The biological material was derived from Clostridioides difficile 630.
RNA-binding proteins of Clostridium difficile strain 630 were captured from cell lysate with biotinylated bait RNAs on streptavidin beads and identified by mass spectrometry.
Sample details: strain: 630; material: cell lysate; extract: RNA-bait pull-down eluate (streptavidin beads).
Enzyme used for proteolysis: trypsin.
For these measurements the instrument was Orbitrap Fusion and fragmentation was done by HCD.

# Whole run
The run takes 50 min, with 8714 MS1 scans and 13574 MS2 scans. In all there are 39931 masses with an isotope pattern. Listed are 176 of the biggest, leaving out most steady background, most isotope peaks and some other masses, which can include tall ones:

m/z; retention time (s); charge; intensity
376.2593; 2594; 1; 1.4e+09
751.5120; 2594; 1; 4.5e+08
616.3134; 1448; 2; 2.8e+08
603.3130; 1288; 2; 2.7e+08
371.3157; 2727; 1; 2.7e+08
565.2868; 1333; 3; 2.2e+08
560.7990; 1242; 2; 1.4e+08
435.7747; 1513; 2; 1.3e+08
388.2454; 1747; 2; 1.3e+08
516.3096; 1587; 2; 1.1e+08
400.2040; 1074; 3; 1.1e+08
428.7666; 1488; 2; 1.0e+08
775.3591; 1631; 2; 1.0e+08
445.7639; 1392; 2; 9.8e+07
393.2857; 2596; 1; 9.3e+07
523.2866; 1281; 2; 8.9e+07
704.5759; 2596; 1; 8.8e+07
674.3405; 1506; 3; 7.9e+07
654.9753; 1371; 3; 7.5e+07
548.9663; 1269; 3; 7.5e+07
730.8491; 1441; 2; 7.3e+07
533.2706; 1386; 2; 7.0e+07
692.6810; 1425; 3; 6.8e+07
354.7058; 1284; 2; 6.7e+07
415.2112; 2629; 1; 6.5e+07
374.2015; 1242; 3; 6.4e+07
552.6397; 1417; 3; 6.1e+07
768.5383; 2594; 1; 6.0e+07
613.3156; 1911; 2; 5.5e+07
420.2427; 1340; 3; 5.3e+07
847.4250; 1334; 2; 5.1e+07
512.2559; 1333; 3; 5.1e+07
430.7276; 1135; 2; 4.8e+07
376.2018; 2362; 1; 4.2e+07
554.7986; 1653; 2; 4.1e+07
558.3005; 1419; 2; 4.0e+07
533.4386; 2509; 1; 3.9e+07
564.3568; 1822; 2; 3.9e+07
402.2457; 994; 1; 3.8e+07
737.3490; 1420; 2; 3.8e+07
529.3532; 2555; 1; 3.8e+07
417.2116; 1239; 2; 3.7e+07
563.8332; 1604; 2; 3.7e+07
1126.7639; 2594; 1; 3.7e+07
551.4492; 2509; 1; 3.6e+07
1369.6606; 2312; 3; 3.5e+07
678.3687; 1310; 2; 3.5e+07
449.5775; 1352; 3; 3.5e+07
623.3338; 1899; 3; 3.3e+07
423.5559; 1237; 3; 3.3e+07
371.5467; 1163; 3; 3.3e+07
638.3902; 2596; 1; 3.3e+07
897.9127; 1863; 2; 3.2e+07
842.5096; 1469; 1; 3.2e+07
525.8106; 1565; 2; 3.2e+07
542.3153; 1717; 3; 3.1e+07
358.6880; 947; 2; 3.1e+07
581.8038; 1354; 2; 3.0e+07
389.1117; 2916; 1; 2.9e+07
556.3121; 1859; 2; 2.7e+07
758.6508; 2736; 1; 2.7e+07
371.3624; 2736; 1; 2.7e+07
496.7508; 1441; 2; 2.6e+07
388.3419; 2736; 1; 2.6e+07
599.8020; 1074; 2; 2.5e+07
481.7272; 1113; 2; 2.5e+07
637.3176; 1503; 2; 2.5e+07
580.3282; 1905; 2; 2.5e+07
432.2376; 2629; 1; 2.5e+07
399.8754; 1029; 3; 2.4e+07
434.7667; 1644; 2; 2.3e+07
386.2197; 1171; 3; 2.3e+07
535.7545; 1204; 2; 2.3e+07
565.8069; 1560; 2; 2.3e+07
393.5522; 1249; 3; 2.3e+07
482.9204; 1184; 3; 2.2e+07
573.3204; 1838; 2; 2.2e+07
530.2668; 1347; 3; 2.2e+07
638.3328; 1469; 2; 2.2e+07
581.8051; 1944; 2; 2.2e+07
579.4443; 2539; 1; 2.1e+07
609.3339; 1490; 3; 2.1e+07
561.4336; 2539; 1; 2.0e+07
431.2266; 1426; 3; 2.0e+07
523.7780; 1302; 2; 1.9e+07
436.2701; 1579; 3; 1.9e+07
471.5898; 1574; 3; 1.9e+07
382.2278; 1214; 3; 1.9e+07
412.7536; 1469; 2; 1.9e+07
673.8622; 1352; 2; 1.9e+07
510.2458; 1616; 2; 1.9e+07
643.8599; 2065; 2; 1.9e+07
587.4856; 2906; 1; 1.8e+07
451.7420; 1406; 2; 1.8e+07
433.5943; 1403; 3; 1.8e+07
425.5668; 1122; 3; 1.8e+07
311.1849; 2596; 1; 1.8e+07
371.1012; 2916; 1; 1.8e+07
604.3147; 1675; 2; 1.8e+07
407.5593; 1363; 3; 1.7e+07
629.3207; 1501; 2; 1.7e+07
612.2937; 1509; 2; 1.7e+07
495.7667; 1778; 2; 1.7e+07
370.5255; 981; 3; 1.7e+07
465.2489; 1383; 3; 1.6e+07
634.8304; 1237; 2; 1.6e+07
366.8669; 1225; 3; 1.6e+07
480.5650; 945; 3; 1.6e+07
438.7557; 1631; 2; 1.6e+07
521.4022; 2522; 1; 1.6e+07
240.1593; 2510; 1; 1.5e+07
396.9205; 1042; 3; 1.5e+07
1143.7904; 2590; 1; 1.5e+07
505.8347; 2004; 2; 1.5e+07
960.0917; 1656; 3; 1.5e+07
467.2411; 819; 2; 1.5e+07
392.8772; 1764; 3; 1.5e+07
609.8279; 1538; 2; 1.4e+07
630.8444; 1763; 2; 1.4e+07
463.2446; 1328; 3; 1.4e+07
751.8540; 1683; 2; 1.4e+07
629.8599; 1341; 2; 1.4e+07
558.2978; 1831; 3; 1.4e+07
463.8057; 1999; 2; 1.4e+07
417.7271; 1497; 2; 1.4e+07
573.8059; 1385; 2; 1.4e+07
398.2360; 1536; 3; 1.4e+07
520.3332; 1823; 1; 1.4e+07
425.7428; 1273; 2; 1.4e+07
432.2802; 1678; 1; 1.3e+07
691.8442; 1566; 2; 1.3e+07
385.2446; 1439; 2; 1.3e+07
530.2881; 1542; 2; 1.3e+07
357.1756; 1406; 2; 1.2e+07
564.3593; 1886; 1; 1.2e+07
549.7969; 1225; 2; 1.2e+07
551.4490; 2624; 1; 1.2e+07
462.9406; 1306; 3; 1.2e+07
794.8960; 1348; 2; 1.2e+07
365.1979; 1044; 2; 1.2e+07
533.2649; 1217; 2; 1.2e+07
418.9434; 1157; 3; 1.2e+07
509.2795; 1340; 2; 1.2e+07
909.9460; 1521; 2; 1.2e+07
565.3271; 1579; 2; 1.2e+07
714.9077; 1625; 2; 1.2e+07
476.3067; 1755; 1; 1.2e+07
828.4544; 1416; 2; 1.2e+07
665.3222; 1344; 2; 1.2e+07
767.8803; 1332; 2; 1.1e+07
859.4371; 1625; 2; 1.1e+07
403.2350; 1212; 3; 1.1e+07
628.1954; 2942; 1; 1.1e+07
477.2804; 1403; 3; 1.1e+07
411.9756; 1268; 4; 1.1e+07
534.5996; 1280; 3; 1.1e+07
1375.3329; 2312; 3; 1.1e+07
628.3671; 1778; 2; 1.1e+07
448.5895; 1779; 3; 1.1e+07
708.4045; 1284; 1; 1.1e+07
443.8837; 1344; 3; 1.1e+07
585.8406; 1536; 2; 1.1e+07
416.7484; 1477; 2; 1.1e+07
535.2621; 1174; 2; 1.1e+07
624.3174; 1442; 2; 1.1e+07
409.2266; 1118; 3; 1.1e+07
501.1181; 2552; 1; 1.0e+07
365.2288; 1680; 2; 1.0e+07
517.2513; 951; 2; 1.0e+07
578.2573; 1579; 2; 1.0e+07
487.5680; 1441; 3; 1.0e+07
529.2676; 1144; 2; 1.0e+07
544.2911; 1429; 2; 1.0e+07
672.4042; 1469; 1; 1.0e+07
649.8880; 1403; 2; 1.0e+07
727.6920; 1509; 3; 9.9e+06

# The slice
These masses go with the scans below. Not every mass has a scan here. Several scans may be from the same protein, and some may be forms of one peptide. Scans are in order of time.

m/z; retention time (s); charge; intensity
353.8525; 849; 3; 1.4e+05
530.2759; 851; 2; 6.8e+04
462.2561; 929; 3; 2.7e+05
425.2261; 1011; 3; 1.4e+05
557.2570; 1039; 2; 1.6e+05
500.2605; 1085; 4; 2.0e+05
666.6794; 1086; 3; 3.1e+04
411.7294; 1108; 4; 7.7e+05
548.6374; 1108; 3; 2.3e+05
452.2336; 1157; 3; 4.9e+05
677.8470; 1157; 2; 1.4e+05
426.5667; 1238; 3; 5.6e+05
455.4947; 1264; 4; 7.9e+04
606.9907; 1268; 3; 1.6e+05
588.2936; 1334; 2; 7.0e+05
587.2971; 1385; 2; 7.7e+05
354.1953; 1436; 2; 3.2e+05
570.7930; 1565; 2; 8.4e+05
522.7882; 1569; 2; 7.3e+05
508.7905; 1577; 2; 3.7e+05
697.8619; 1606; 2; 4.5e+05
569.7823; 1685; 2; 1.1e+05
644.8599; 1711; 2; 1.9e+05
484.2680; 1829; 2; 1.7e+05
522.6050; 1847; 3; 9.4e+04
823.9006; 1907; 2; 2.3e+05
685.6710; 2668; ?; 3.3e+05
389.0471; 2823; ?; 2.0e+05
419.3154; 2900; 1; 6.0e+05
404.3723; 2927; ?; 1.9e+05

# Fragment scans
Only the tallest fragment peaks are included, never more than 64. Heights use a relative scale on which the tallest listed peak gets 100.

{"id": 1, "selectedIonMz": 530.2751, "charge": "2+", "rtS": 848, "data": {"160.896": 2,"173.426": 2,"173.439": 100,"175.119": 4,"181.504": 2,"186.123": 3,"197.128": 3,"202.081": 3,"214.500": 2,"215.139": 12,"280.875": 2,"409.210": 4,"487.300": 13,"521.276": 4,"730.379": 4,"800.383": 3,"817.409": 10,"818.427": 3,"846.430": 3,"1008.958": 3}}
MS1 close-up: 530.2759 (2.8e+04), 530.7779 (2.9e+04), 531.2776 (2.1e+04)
Candidate peptides:
- ELSNEPSKR (highly likely, 90%)
From: Aspartokinase (lysC, Q188C0)
Annotated peaks: 487.300 = y4, 215.139 = a2, 817.409 = y7, 521.276 = precursor-H2O++, 730.379 = y6, 409.210 = y7++, 175.119 = y1, 800.383 = y7-NH3

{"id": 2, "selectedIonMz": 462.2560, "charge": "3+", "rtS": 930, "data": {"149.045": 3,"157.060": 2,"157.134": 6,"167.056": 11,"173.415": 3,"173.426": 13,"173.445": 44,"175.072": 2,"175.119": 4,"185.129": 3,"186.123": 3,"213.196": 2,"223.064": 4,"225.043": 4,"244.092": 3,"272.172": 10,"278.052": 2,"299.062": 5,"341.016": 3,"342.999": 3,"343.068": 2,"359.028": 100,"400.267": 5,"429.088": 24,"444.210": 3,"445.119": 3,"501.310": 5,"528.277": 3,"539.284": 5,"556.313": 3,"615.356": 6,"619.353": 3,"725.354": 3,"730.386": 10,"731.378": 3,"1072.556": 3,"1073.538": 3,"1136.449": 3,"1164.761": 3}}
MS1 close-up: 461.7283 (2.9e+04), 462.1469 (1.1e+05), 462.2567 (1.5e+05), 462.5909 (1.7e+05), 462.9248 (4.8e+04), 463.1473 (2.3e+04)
Candidate peptides:
- KAIENVDNTKPR (almost certain, 99%)
From: Methionine synthase (CD630_35960, Q181J6)
Annotated peaks: 730.386 = y6, 272.172 = y2, 615.356 = y5, 400.267 = y3, 501.310 = y4, 539.284 = b5-NH3, 175.119 = y1, 556.313 = b5, 1072.556 = y9

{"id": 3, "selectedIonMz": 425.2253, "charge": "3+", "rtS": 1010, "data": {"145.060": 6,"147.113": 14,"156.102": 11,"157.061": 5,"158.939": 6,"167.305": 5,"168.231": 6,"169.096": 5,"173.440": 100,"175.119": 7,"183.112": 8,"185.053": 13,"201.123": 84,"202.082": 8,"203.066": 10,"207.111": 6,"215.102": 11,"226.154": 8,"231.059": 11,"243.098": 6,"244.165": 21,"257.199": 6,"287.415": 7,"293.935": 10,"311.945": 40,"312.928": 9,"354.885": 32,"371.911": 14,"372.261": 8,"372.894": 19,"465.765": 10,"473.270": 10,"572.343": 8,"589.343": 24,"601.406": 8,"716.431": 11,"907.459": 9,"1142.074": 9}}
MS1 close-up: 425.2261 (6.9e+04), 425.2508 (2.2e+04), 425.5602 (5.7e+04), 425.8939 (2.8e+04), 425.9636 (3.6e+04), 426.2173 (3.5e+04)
Candidate peptides:
- DIDDVDTKKPK (highly likely, 90%)
From: MORN repeat-containing protein (CD630_14420, Q18BW3)
Annotated peaks: 201.123 = a2, 244.165 = y2, 147.113 = y1, 716.431 = y6, 465.765 = y8++, 473.270 = internal DTKK, 372.261 = y3, 601.406 = y5, 226.154 = y2-H2O

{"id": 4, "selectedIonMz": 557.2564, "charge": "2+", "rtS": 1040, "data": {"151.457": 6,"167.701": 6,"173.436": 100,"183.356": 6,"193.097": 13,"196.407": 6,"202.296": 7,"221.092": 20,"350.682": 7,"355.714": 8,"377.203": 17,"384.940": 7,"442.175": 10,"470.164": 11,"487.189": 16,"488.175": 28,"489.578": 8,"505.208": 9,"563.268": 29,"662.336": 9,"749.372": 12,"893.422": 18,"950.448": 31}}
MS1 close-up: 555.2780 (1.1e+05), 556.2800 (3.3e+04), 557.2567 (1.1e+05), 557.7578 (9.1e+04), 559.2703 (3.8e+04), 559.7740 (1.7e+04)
Candidate peptides:
- YGGSSVADTEK (almost certain, 99%)
From: Aspartokinase (lysC, Q188C0)
Annotated peaks: 950.448 = y10, 563.268 = y5, 221.092 = b2, 893.422 = y9, 377.203 = y3, 193.097 = a2, 749.372 = y7, 662.336 = y6

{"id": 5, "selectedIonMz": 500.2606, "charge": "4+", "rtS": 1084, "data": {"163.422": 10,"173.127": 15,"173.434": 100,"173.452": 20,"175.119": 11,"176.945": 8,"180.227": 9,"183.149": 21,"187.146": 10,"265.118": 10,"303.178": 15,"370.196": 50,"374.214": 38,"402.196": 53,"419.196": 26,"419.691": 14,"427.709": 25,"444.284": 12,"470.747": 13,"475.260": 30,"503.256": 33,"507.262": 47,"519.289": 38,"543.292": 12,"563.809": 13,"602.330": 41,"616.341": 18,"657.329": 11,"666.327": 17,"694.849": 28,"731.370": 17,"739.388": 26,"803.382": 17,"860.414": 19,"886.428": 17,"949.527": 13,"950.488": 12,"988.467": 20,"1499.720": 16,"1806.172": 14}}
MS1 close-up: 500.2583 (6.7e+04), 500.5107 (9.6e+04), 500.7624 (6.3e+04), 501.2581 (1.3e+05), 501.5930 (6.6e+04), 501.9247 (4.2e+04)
Candidate peptides:
- RKEENNTIPIHM[Oxidation]ATTAR (almost certain, 99%)
From: Extrachromosomal origin protein (CD630_22220, Q186A9)
Annotated peaks: 402.196 = y7++, 370.196 = y7-CH4SO++, 507.262 = y9++, 602.330 = y6-CH4SO, 519.289 = y5, 739.388 = y7-CH4SO, 427.709 = b7-H2O++, 666.327 = y6, 731.370 = b12-H2O++, 803.382 = y7, 563.809 = y10++, 949.527 = y9-CH4SO, 543.292 = b4, 175.119 = y1, 657.329 = b5

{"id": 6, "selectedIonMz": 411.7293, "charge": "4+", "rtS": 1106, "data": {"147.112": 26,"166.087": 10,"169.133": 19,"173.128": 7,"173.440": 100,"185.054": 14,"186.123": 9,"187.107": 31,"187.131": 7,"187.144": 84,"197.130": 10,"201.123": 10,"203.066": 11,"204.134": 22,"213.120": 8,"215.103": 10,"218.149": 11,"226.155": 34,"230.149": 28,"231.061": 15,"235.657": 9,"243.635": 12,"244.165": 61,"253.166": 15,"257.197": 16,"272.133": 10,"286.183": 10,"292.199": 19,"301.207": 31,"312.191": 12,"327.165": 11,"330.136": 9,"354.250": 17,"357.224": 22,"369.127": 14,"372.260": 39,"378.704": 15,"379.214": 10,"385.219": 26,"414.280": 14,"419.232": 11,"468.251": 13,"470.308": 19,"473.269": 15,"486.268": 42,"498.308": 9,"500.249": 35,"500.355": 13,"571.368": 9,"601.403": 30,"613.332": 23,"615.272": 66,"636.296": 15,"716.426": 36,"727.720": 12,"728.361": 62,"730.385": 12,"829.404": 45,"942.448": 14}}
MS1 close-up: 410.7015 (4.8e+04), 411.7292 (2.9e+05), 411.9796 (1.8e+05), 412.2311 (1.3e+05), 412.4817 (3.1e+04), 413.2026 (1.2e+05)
Compared with scan 3, the neutral mass is about 370.23 Da heavier. The peaks in common include that scan's y1, y2, y3, y5 and y6.
Candidate peptides:
- TIRDIDDVDTKKPK (almost certain, 99%)
From: MORN repeat-containing protein (CD630_14420, Q18BW3)
Annotated peaks: 187.144 = a2, 244.165 = y2, 829.404 = b7, 486.268 = b4, 372.260 = y3, 716.426 = y6, 500.249 = internal RDID, 226.155 = y2-H2O, 301.207 = y5++, 601.403 = y5, 385.219 = internal IRD, 147.112 = y1, 292.199 = y5-H2O++, 354.250 = y3-H2O, 473.269 = internal DTKK, 468.251 = b4-H2O, 500.355 = y4, 243.635 = b4++, 197.130 = b2-H2O, 186.123 = b3++

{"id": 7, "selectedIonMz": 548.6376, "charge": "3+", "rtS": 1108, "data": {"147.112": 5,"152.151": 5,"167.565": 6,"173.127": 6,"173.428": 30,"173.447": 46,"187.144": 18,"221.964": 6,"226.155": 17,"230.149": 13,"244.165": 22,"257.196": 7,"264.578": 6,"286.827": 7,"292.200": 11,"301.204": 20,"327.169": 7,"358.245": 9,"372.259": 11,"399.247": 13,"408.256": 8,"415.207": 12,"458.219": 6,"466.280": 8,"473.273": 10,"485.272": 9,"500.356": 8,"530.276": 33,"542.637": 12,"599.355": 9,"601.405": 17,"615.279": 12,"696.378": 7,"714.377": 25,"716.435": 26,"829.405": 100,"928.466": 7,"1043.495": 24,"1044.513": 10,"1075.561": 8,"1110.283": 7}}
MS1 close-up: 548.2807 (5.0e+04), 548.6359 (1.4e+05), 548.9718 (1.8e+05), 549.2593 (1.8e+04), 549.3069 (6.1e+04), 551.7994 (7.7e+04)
Same neutral mass as scan 6, at another charge and at about the same time. Shared peaks include scan 6's b7, y1, y2, y3, y4, y5, y5++ and y6.
Candidate peptides:
- TIRDIDDVDTKKPK (almost certain, 99%)
From: MORN repeat-containing protein (CD630_14420, Q18BW3)
Annotated peaks: 829.405 = b7, 716.435 = y6, 714.377 = b6, 1043.495 = b9, 244.165 = y2, 301.204 = y5++, 187.144 = a2, 601.405 = y5, 226.155 = y2-H2O, 399.247 = y7-H2O++, 230.149 = internal TK, 415.207 = b7++, 542.637 = precursor-H2O+++, 372.259 = y3, 292.200 = y5-H2O++, 473.273 = internal DTKK, 599.355 = b5, 358.245 = internal TKK, 408.256 = y7++, 500.356 = y4, 696.378 = b6-H2O, 928.466 = b8, 257.196 = internal KK, 147.112 = y1

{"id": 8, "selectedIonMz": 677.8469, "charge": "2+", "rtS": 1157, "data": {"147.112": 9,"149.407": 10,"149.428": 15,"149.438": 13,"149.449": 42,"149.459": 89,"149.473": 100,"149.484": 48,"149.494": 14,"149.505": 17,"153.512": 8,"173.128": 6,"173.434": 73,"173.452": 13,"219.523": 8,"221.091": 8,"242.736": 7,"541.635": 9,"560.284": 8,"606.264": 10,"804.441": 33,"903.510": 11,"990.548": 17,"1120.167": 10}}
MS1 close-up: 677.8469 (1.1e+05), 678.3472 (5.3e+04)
Compared with scan 4, this peptide measures about 241.18 Da heavier. The peaks in common include scan 4's b2. Shifted by that mass: scan 4's y5 to 804.441 (y7 here), y6 to 903.510 (y8 here), y7 to 990.548 (y9 here).
Candidate peptides:
- YGGSSVADTEKIK (highly likely, 90%)
From: Aspartokinase (lysC, Q188C0)
Annotated peaks: 804.441 = y7, 990.548 = y9, 903.510 = y8, 147.112 = y1, 221.091 = b2

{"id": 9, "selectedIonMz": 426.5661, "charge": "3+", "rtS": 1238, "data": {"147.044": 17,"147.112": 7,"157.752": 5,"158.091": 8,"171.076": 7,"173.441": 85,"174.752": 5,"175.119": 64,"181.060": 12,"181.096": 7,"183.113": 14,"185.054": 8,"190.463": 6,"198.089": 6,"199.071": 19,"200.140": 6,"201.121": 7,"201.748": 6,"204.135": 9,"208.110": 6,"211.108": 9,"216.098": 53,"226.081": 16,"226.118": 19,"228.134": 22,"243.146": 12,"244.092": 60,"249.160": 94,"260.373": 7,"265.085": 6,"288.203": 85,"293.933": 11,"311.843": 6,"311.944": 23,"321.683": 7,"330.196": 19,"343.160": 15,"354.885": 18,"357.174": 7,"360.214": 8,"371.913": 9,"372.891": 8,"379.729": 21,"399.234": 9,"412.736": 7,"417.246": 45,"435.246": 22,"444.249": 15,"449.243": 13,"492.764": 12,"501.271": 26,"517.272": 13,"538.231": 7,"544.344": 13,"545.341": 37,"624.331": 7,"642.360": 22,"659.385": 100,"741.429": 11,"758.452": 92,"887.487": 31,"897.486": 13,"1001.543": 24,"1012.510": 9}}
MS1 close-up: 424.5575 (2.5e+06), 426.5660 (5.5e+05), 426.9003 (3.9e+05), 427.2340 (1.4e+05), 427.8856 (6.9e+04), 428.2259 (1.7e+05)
Candidate peptides:
- YINEVNKEIR (almost certain, 99%)
From: MORN repeat-containing protein (CD630_14420, Q18BW3)
Annotated peaks: 659.385 = y5, 249.160 = a2, 758.452 = y6, 288.203 = y2, 175.119 = y1, 244.092 = internal NE, 216.098 = internal NE-CO, 417.246 = y3, 545.341 = y4, 887.487 = y7, 501.271 = y8++, 1001.543 = y8, 435.246 = y7-H2O++, 228.134 = internal IN, 642.360 = y5-NH3, 379.729 = y6++, 330.196 = y5++, 226.081 = internal NE-H2O, 343.160 = internal NEV, 444.249 = y7++, 492.764 = y8-NH3++, 243.146 = internal NK, 741.429 = y6-NH3, 399.234 = y3-H2O, 158.091 = y1-NH3, 321.683 = y5-NH3++, 200.140 = internal IN-CO

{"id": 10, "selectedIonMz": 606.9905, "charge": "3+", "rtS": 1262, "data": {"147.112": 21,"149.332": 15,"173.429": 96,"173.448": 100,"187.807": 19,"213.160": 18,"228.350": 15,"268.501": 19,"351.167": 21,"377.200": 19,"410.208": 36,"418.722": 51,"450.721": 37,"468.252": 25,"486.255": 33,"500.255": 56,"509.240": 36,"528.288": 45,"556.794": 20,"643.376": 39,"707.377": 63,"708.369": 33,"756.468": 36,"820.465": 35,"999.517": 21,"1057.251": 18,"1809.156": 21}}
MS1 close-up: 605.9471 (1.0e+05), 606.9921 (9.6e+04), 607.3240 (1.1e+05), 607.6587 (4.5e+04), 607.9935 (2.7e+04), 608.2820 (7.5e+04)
Candidate peptides:
- RKENPQM[Oxidation]VIVVSAM[Oxidation]GK (almost certain, 99%)
From: Aspartokinase (lysC, Q188C0)
Annotated peaks: 707.377 = y7, 500.255 = b8++, 528.288 = b4, 643.376 = y7-CH4SO, 450.721 = b7++, 509.240 = y5, 820.465 = y8, 351.167 = y3, 999.517 = b8, 147.112 = y1, 556.794 = b9++, 377.200 = b6++

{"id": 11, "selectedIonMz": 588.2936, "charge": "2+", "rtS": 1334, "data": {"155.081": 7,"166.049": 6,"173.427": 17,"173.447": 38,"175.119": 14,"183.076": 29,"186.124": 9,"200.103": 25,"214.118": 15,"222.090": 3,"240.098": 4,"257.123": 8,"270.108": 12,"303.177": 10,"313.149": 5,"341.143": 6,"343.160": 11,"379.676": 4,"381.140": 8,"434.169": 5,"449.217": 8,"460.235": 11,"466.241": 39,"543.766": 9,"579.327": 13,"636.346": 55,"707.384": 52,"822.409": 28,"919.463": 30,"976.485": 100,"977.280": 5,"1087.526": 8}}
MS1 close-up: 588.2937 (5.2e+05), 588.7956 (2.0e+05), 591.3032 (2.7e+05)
Candidate peptides:
- AQGPDAGIYGAR (almost certain, 99%)
From: Nicotinate phosphoribosyltransferase (CD630_35430, Q181E1)
Annotated peaks: 976.485 = y10, 636.346 = y6, 707.384 = y7, 466.241 = y4, 919.463 = y9, 183.076 = b2-NH3, 822.409 = y8, 200.103 = b2, 175.119 = y1, 579.327 = y5, 270.108 = internal GPD, 460.235 = y9++, 303.177 = y3, 543.766 = y11-H2O++, 1087.526 = y11-NH3, 449.217 = y4-NH3, 257.123 = b3, 155.081 = internal GP, 341.143 = internal GPDA, 240.098 = b3-NH3

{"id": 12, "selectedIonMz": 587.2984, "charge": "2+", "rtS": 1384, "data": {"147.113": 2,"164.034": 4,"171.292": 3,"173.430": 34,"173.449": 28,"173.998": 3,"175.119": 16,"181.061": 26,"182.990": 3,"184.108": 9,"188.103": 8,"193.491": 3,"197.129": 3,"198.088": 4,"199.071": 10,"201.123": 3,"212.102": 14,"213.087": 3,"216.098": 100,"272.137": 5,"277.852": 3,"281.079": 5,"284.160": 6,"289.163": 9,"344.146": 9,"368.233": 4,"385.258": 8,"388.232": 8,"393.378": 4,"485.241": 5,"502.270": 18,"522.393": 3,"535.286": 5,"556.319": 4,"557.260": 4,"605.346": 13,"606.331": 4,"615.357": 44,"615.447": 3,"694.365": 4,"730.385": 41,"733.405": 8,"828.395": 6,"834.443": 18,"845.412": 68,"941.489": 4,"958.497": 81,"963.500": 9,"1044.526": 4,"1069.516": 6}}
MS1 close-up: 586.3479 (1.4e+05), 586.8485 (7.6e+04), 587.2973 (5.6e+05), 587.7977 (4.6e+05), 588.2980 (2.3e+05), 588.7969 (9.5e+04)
Candidate peptides:
- SQIDDINVNR (almost certain, 99%)
From: Aspartokinase (lysC, Q188C0)
Annotated peaks: 216.098 = b2, 958.497 = y8, 845.412 = y7, 615.357 = y5, 730.385 = y6, 502.270 = y4, 175.119 = y1, 199.071 = b2-NH3, 344.146 = internal IDD, 289.163 = y2, 388.232 = y3, 188.103 = a2, 272.137 = y2-NH3, 198.088 = b2-H2O

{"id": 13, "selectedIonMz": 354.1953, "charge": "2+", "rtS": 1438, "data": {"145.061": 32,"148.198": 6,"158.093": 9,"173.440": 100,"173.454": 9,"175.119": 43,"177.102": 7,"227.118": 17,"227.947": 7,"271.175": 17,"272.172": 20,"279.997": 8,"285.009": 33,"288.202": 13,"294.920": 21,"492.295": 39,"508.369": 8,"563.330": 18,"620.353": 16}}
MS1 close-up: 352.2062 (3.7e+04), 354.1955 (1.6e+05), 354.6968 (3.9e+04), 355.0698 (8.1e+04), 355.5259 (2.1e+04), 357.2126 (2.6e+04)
Candidate peptides:
- SGAGFLR (almost certain, 99%)
From: 3-deoxy-D-arabino-heptulosonate 7-phosphate synthase (aroF1, Q187E1)
Annotated peaks: 175.119 = y1, 492.295 = y4, 145.061 = b2, 563.330 = y5, 271.175 = y2-NH3, 620.353 = y6, 288.202 = y2, 158.093 = y1-NH3

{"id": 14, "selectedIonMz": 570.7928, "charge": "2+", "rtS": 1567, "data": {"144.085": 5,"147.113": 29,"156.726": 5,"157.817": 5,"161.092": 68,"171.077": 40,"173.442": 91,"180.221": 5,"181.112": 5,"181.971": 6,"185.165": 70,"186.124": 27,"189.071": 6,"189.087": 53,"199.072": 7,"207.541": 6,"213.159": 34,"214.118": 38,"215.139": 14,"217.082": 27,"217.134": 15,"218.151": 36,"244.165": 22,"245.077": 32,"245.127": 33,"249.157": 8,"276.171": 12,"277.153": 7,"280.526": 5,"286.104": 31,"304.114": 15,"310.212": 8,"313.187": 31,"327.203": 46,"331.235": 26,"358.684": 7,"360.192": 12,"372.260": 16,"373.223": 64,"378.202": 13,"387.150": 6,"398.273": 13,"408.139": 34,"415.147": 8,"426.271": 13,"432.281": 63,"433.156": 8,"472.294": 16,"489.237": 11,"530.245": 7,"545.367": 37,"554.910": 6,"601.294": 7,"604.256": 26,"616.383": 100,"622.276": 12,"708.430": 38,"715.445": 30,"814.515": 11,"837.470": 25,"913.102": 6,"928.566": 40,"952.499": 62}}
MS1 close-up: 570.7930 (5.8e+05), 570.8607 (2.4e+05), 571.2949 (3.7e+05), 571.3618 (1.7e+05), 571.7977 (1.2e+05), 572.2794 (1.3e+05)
Candidate peptides:
- STDEYITLAK (almost certain, 99%)
From: Aspartokinase (lysC, Q188C0)
Annotated peaks: 161.092 = a2, 432.281 = y4, 952.499 = y8, 189.087 = b2, 171.077 = b2-H2O, 708.430 = y6, 545.367 = y5, 218.151 = y2, 408.139 = internal DEY, 286.104 = b3-H2O, 147.113 = y1, 331.235 = y3, 837.470 = y7, 304.114 = b3, 378.202 = internal YIT, 360.192 = internal YIT-H2O, 415.147 = b4-H2O, 433.156 = b4
Probable second peptide in the scan: IVNVVPFKPK/2 at m/z 570.86, with 213.159 = b2, 244.165 = y2, 327.203 = b3, 372.260 = y3, 426.271 = b4, 616.383 = y5, 715.445 = y6, 814.515 = y7, 928.566 = y8

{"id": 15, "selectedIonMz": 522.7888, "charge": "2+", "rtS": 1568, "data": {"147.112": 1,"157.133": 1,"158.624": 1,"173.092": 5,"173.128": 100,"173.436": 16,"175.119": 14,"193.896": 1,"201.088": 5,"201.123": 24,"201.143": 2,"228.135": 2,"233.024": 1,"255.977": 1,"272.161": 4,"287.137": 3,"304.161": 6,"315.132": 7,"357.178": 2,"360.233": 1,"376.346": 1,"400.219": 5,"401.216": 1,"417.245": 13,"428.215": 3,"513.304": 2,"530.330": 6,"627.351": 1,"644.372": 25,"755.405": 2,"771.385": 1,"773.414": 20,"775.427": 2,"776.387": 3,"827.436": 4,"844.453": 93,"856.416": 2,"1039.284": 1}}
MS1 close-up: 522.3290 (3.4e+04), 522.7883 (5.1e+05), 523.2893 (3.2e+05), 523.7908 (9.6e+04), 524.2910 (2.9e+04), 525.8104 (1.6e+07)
Candidate peptides:
- SIAENIIER (almost certain, 99%)
From: Aspartokinase (lysC, Q188C0)
Annotated peaks: 173.128 = a2, 844.453 = y7, 644.372 = y5, 201.123 = b2, 773.414 = y6, 175.119 = y1, 417.245 = y3, 315.132 = internal AEN, 530.330 = y4, 304.161 = y2, 173.092 = internal AE-CO, 400.219 = y3-NH3, 201.088 = internal AE, 272.161 = b3, 428.215 = internal IAEN, 287.137 = y2-NH3, 228.135 = internal NI, 755.405 = y6-H2O, 513.304 = y4-NH3, 357.178 = internal ENI, 627.351 = y5-NH3

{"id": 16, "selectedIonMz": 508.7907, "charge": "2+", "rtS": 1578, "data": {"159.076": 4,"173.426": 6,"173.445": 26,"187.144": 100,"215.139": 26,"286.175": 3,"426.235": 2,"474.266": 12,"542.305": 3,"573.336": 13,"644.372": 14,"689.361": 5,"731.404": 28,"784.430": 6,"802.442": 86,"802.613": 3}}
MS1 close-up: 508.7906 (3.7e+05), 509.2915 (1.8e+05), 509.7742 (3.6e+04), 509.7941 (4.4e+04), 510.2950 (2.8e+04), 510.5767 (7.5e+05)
Candidate peptides:
- TIASAVGREI (almost certain, 99%)
From: 3-deoxy-D-arabino-heptulosonate 7-phosphate synthase (aroF1, Q187E1)
Annotated peaks: 187.144 = a2, 802.442 = y8, 731.404 = y7, 215.139 = b2, 644.372 = y6, 573.336 = y5, 474.266 = y4, 784.430 = y8-H2O, 159.076 = internal AS, 286.175 = b3, 426.235 = b5-H2O

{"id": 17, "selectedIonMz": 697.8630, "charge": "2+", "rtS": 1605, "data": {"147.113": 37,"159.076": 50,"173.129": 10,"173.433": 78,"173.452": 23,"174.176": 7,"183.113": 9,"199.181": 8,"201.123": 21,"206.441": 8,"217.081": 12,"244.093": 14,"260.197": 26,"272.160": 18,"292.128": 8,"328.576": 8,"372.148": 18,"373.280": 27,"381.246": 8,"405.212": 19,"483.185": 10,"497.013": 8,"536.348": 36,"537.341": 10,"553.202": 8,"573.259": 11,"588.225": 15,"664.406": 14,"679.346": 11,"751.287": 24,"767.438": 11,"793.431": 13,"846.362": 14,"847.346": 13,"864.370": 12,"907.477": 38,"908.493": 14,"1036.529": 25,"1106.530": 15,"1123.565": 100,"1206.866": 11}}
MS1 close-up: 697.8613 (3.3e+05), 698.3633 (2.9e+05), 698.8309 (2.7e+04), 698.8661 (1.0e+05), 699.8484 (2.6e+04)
Candidate peptides:
- SAISENEQYLIK (almost certain, 99%)
From: ABC-type transport system, ATP-binding protein (CD630_33590, Q180K4)
Annotated peaks: 1123.565 = y9, 159.076 = b2, 907.477 = y7, 147.113 = y1, 536.348 = y4, 373.280 = y3, 260.197 = y2, 1036.529 = y8, 201.123 = internal IS, 405.212 = internal QYL, 272.160 = b3, 372.148 = internal NEQ, 1106.530 = y9-NH3, 244.093 = internal EN, 664.406 = y5, 217.081 = internal SE, 173.129 = internal IS-CO, 183.113 = internal IS-H2O, 292.128 = internal QY

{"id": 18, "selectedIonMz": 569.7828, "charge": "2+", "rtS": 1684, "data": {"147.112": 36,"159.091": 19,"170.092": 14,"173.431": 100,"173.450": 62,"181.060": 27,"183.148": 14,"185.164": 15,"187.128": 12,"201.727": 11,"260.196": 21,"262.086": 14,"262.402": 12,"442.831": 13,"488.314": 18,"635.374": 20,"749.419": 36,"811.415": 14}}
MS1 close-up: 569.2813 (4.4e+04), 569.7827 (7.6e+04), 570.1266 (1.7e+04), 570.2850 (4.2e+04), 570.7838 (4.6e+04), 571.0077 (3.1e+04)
Candidate peptides:
- NM[Oxidation]QNFDLLK (almost certain, 99%)
From: 3-deoxy-D-arabino-heptulosonate 7-phosphate synthase (aroF1, Q187E1)
Annotated peaks: 749.419 = y6, 147.112 = y1, 260.196 = y2, 635.374 = y5, 488.314 = y4, 262.086 = b2

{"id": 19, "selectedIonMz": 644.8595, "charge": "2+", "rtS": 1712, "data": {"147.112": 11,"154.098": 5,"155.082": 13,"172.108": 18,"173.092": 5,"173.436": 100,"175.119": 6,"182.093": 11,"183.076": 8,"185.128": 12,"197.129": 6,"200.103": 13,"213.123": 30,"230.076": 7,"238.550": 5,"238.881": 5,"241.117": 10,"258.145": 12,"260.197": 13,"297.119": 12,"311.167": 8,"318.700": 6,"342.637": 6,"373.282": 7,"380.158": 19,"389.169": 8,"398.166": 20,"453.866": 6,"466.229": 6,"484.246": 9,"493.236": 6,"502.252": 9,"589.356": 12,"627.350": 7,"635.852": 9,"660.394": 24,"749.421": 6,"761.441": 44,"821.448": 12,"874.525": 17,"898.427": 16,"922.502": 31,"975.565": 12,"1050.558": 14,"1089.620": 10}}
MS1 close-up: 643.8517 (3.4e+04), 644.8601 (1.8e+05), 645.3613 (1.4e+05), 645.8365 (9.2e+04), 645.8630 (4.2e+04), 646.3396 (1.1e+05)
Candidate peptides:
- QANTLTATDILK (almost certain, 99%)
From: Extrachromosomal origin protein (CD630_22220, Q186A9)
Annotated peaks: 761.441 = y7, 660.394 = y6, 398.166 = b4-NH3, 172.108 = a2, 874.525 = y8, 898.427 = b9-H2O, 260.197 = y2, 200.103 = b2, 155.082 = internal TA-H2O, 975.565 = y9, 297.119 = b3-NH3, 589.356 = y5, 182.093 = b2-H2O, 147.112 = y1, 1089.620 = y10, 635.852 = precursor-H2O++, 183.076 = b2-NH3, 389.169 = internal TATD, 373.282 = y3, 173.092 = internal TA

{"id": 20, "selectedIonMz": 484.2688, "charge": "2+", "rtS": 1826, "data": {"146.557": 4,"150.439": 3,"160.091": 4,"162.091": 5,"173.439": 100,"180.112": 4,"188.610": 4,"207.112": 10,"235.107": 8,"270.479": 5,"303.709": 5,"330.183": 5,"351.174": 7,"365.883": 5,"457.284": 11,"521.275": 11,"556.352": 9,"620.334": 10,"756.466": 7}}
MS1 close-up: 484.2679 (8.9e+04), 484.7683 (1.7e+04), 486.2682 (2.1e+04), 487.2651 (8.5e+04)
Candidate peptides:
- FSLVGLGM[Oxidation]K (almost certain, 99%)
From: Aspartokinase (lysC, Q188C0)
Annotated peaks: 521.275 = y5, 207.112 = a2, 620.334 = y6, 235.107 = b2, 756.466 = y8-CH4SO, 351.174 = y3, 330.183 = b3-H2O

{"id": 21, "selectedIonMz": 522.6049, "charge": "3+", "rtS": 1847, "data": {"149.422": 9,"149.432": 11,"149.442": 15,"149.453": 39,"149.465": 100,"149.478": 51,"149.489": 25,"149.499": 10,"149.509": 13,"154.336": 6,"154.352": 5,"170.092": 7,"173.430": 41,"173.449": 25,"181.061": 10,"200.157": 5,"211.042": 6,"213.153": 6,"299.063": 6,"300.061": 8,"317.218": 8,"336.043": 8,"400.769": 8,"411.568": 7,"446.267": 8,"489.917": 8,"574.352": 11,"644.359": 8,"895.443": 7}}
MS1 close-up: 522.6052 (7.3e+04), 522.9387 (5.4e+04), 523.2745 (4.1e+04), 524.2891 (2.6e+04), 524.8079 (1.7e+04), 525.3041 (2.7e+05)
Candidate peptides:
- NM[Oxidation]QNFDLLKELGK (highly likely, 90%)
From: 3-deoxy-D-arabino-heptulosonate 7-phosphate synthase (aroF1, Q187E1)
Annotated peaks: 574.352 = y5, 317.218 = y3, 400.769 = y7++, 446.267 = y4, 644.359 = y11-NH3++

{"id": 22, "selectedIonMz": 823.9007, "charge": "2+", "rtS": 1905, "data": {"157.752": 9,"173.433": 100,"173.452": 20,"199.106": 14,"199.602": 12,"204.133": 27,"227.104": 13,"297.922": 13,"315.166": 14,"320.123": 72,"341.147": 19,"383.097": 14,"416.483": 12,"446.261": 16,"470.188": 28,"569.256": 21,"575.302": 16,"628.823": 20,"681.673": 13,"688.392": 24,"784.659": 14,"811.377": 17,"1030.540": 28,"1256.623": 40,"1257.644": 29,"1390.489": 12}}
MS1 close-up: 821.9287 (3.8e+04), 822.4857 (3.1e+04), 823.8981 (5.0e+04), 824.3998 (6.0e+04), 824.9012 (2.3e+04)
Candidate peptides:
- GDFAPENEVLELEGK (almost certain, 99%)
From: MORN repeat-containing protein (CD630_14420, Q18BW3)
Annotated peaks: 320.123 = b3, 1256.623 = y11, 470.188 = internal PENE, 1030.540 = y9, 204.133 = y2, 688.392 = y6, 569.256 = internal PENEV, 628.823 = y11++, 341.147 = internal PEN, 446.261 = y4, 575.302 = y5, 199.106 = internal PE-CO, 315.166 = y3-H2O, 227.104 = internal PE

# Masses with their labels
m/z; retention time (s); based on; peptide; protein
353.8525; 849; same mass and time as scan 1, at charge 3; ELSNEPSKR; lysC
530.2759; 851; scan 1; ELSNEPSKR; lysC
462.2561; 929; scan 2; KAIENVDNTKPR; Methionine synthase (Q181J6)
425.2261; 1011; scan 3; DIDDVDTKKPK; MORN repeat-containing protein (Q18BW3)
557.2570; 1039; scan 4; YGGSSVADTEK; lysC
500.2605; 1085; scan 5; RKEENNTIPIHM[Oxidation]ATTAR; Extrachromosomal origin protein (Q186A9)
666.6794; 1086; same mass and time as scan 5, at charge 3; RKEENNTIPIHM[Oxidation]ATTAR; Extrachromosomal origin protein (Q186A9)
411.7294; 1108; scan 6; TIRDIDDVDTKKPK; MORN repeat-containing protein (Q18BW3)
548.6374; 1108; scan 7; TIRDIDDVDTKKPK; MORN repeat-containing protein (Q18BW3)
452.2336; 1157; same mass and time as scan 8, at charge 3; YGGSSVADTEKIK; lysC
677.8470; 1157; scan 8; YGGSSVADTEKIK; lysC
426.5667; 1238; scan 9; YINEVNKEIR; MORN repeat-containing protein (Q18BW3)
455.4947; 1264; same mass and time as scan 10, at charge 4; RKENPQM[Oxidation]VIVVSAM[Oxidation]GK; lysC
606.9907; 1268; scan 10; RKENPQM[Oxidation]VIVVSAM[Oxidation]GK; lysC
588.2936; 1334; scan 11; AQGPDAGIYGAR; Nicotinate phosphoribosyltransferase (Q181E1)
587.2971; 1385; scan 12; SQIDDINVNR; lysC
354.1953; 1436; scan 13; SGAGFLR; aroF1
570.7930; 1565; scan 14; STDEYITLAK; lysC
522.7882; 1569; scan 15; SIAENIIER; lysC
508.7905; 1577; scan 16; TIASAVGREI; aroF1
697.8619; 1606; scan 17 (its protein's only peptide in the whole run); SAISENEQYLIK; ABC-type transport system, ATP-binding protein (Q180K4) (rests on one peptide)
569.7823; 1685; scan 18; NM[Oxidation]QNFDLLK; aroF1
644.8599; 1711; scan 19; QANTLTATDILK; Extrachromosomal origin protein (Q186A9)
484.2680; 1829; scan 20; FSLVGLGM[Oxidation]K; lysC
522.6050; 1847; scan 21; NM[Oxidation]QNFDLLKELGK; aroF1
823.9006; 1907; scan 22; GDFAPENEVLELEGK; MORN repeat-containing protein (Q18BW3)
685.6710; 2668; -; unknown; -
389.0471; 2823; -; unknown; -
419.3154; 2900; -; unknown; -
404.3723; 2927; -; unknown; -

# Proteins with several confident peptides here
- Scans 1, 4, 8, 10, 12, 14, 15 and 20: 8 peptides of Aspartokinase (lysC, Q188C0). These scans cover residues 8-64, 111-120 and 337-345 of its 397 residues.
- Scans 3, 6, 7, 9 and 22: 4 peptides of MORN repeat-containing protein (CD630_14420, Q18BW3). These scans cover residues 17-26 and 39-67 of its 269 residues.
- Scans 5 and 19: 2 peptides of Extrachromosomal origin protein (CD630_22220, Q186A9). These scans cover residues 40-51 and 137-153 of its 308 residues.
- Scans 13, 16, 18 and 21: 4 peptides of 3-deoxy-D-arabino-heptulosonate 7-phosphate synthase (aroF1, Q187E1). These scans cover residues 120-126, 187-199 and 328-337 of its 337 residues.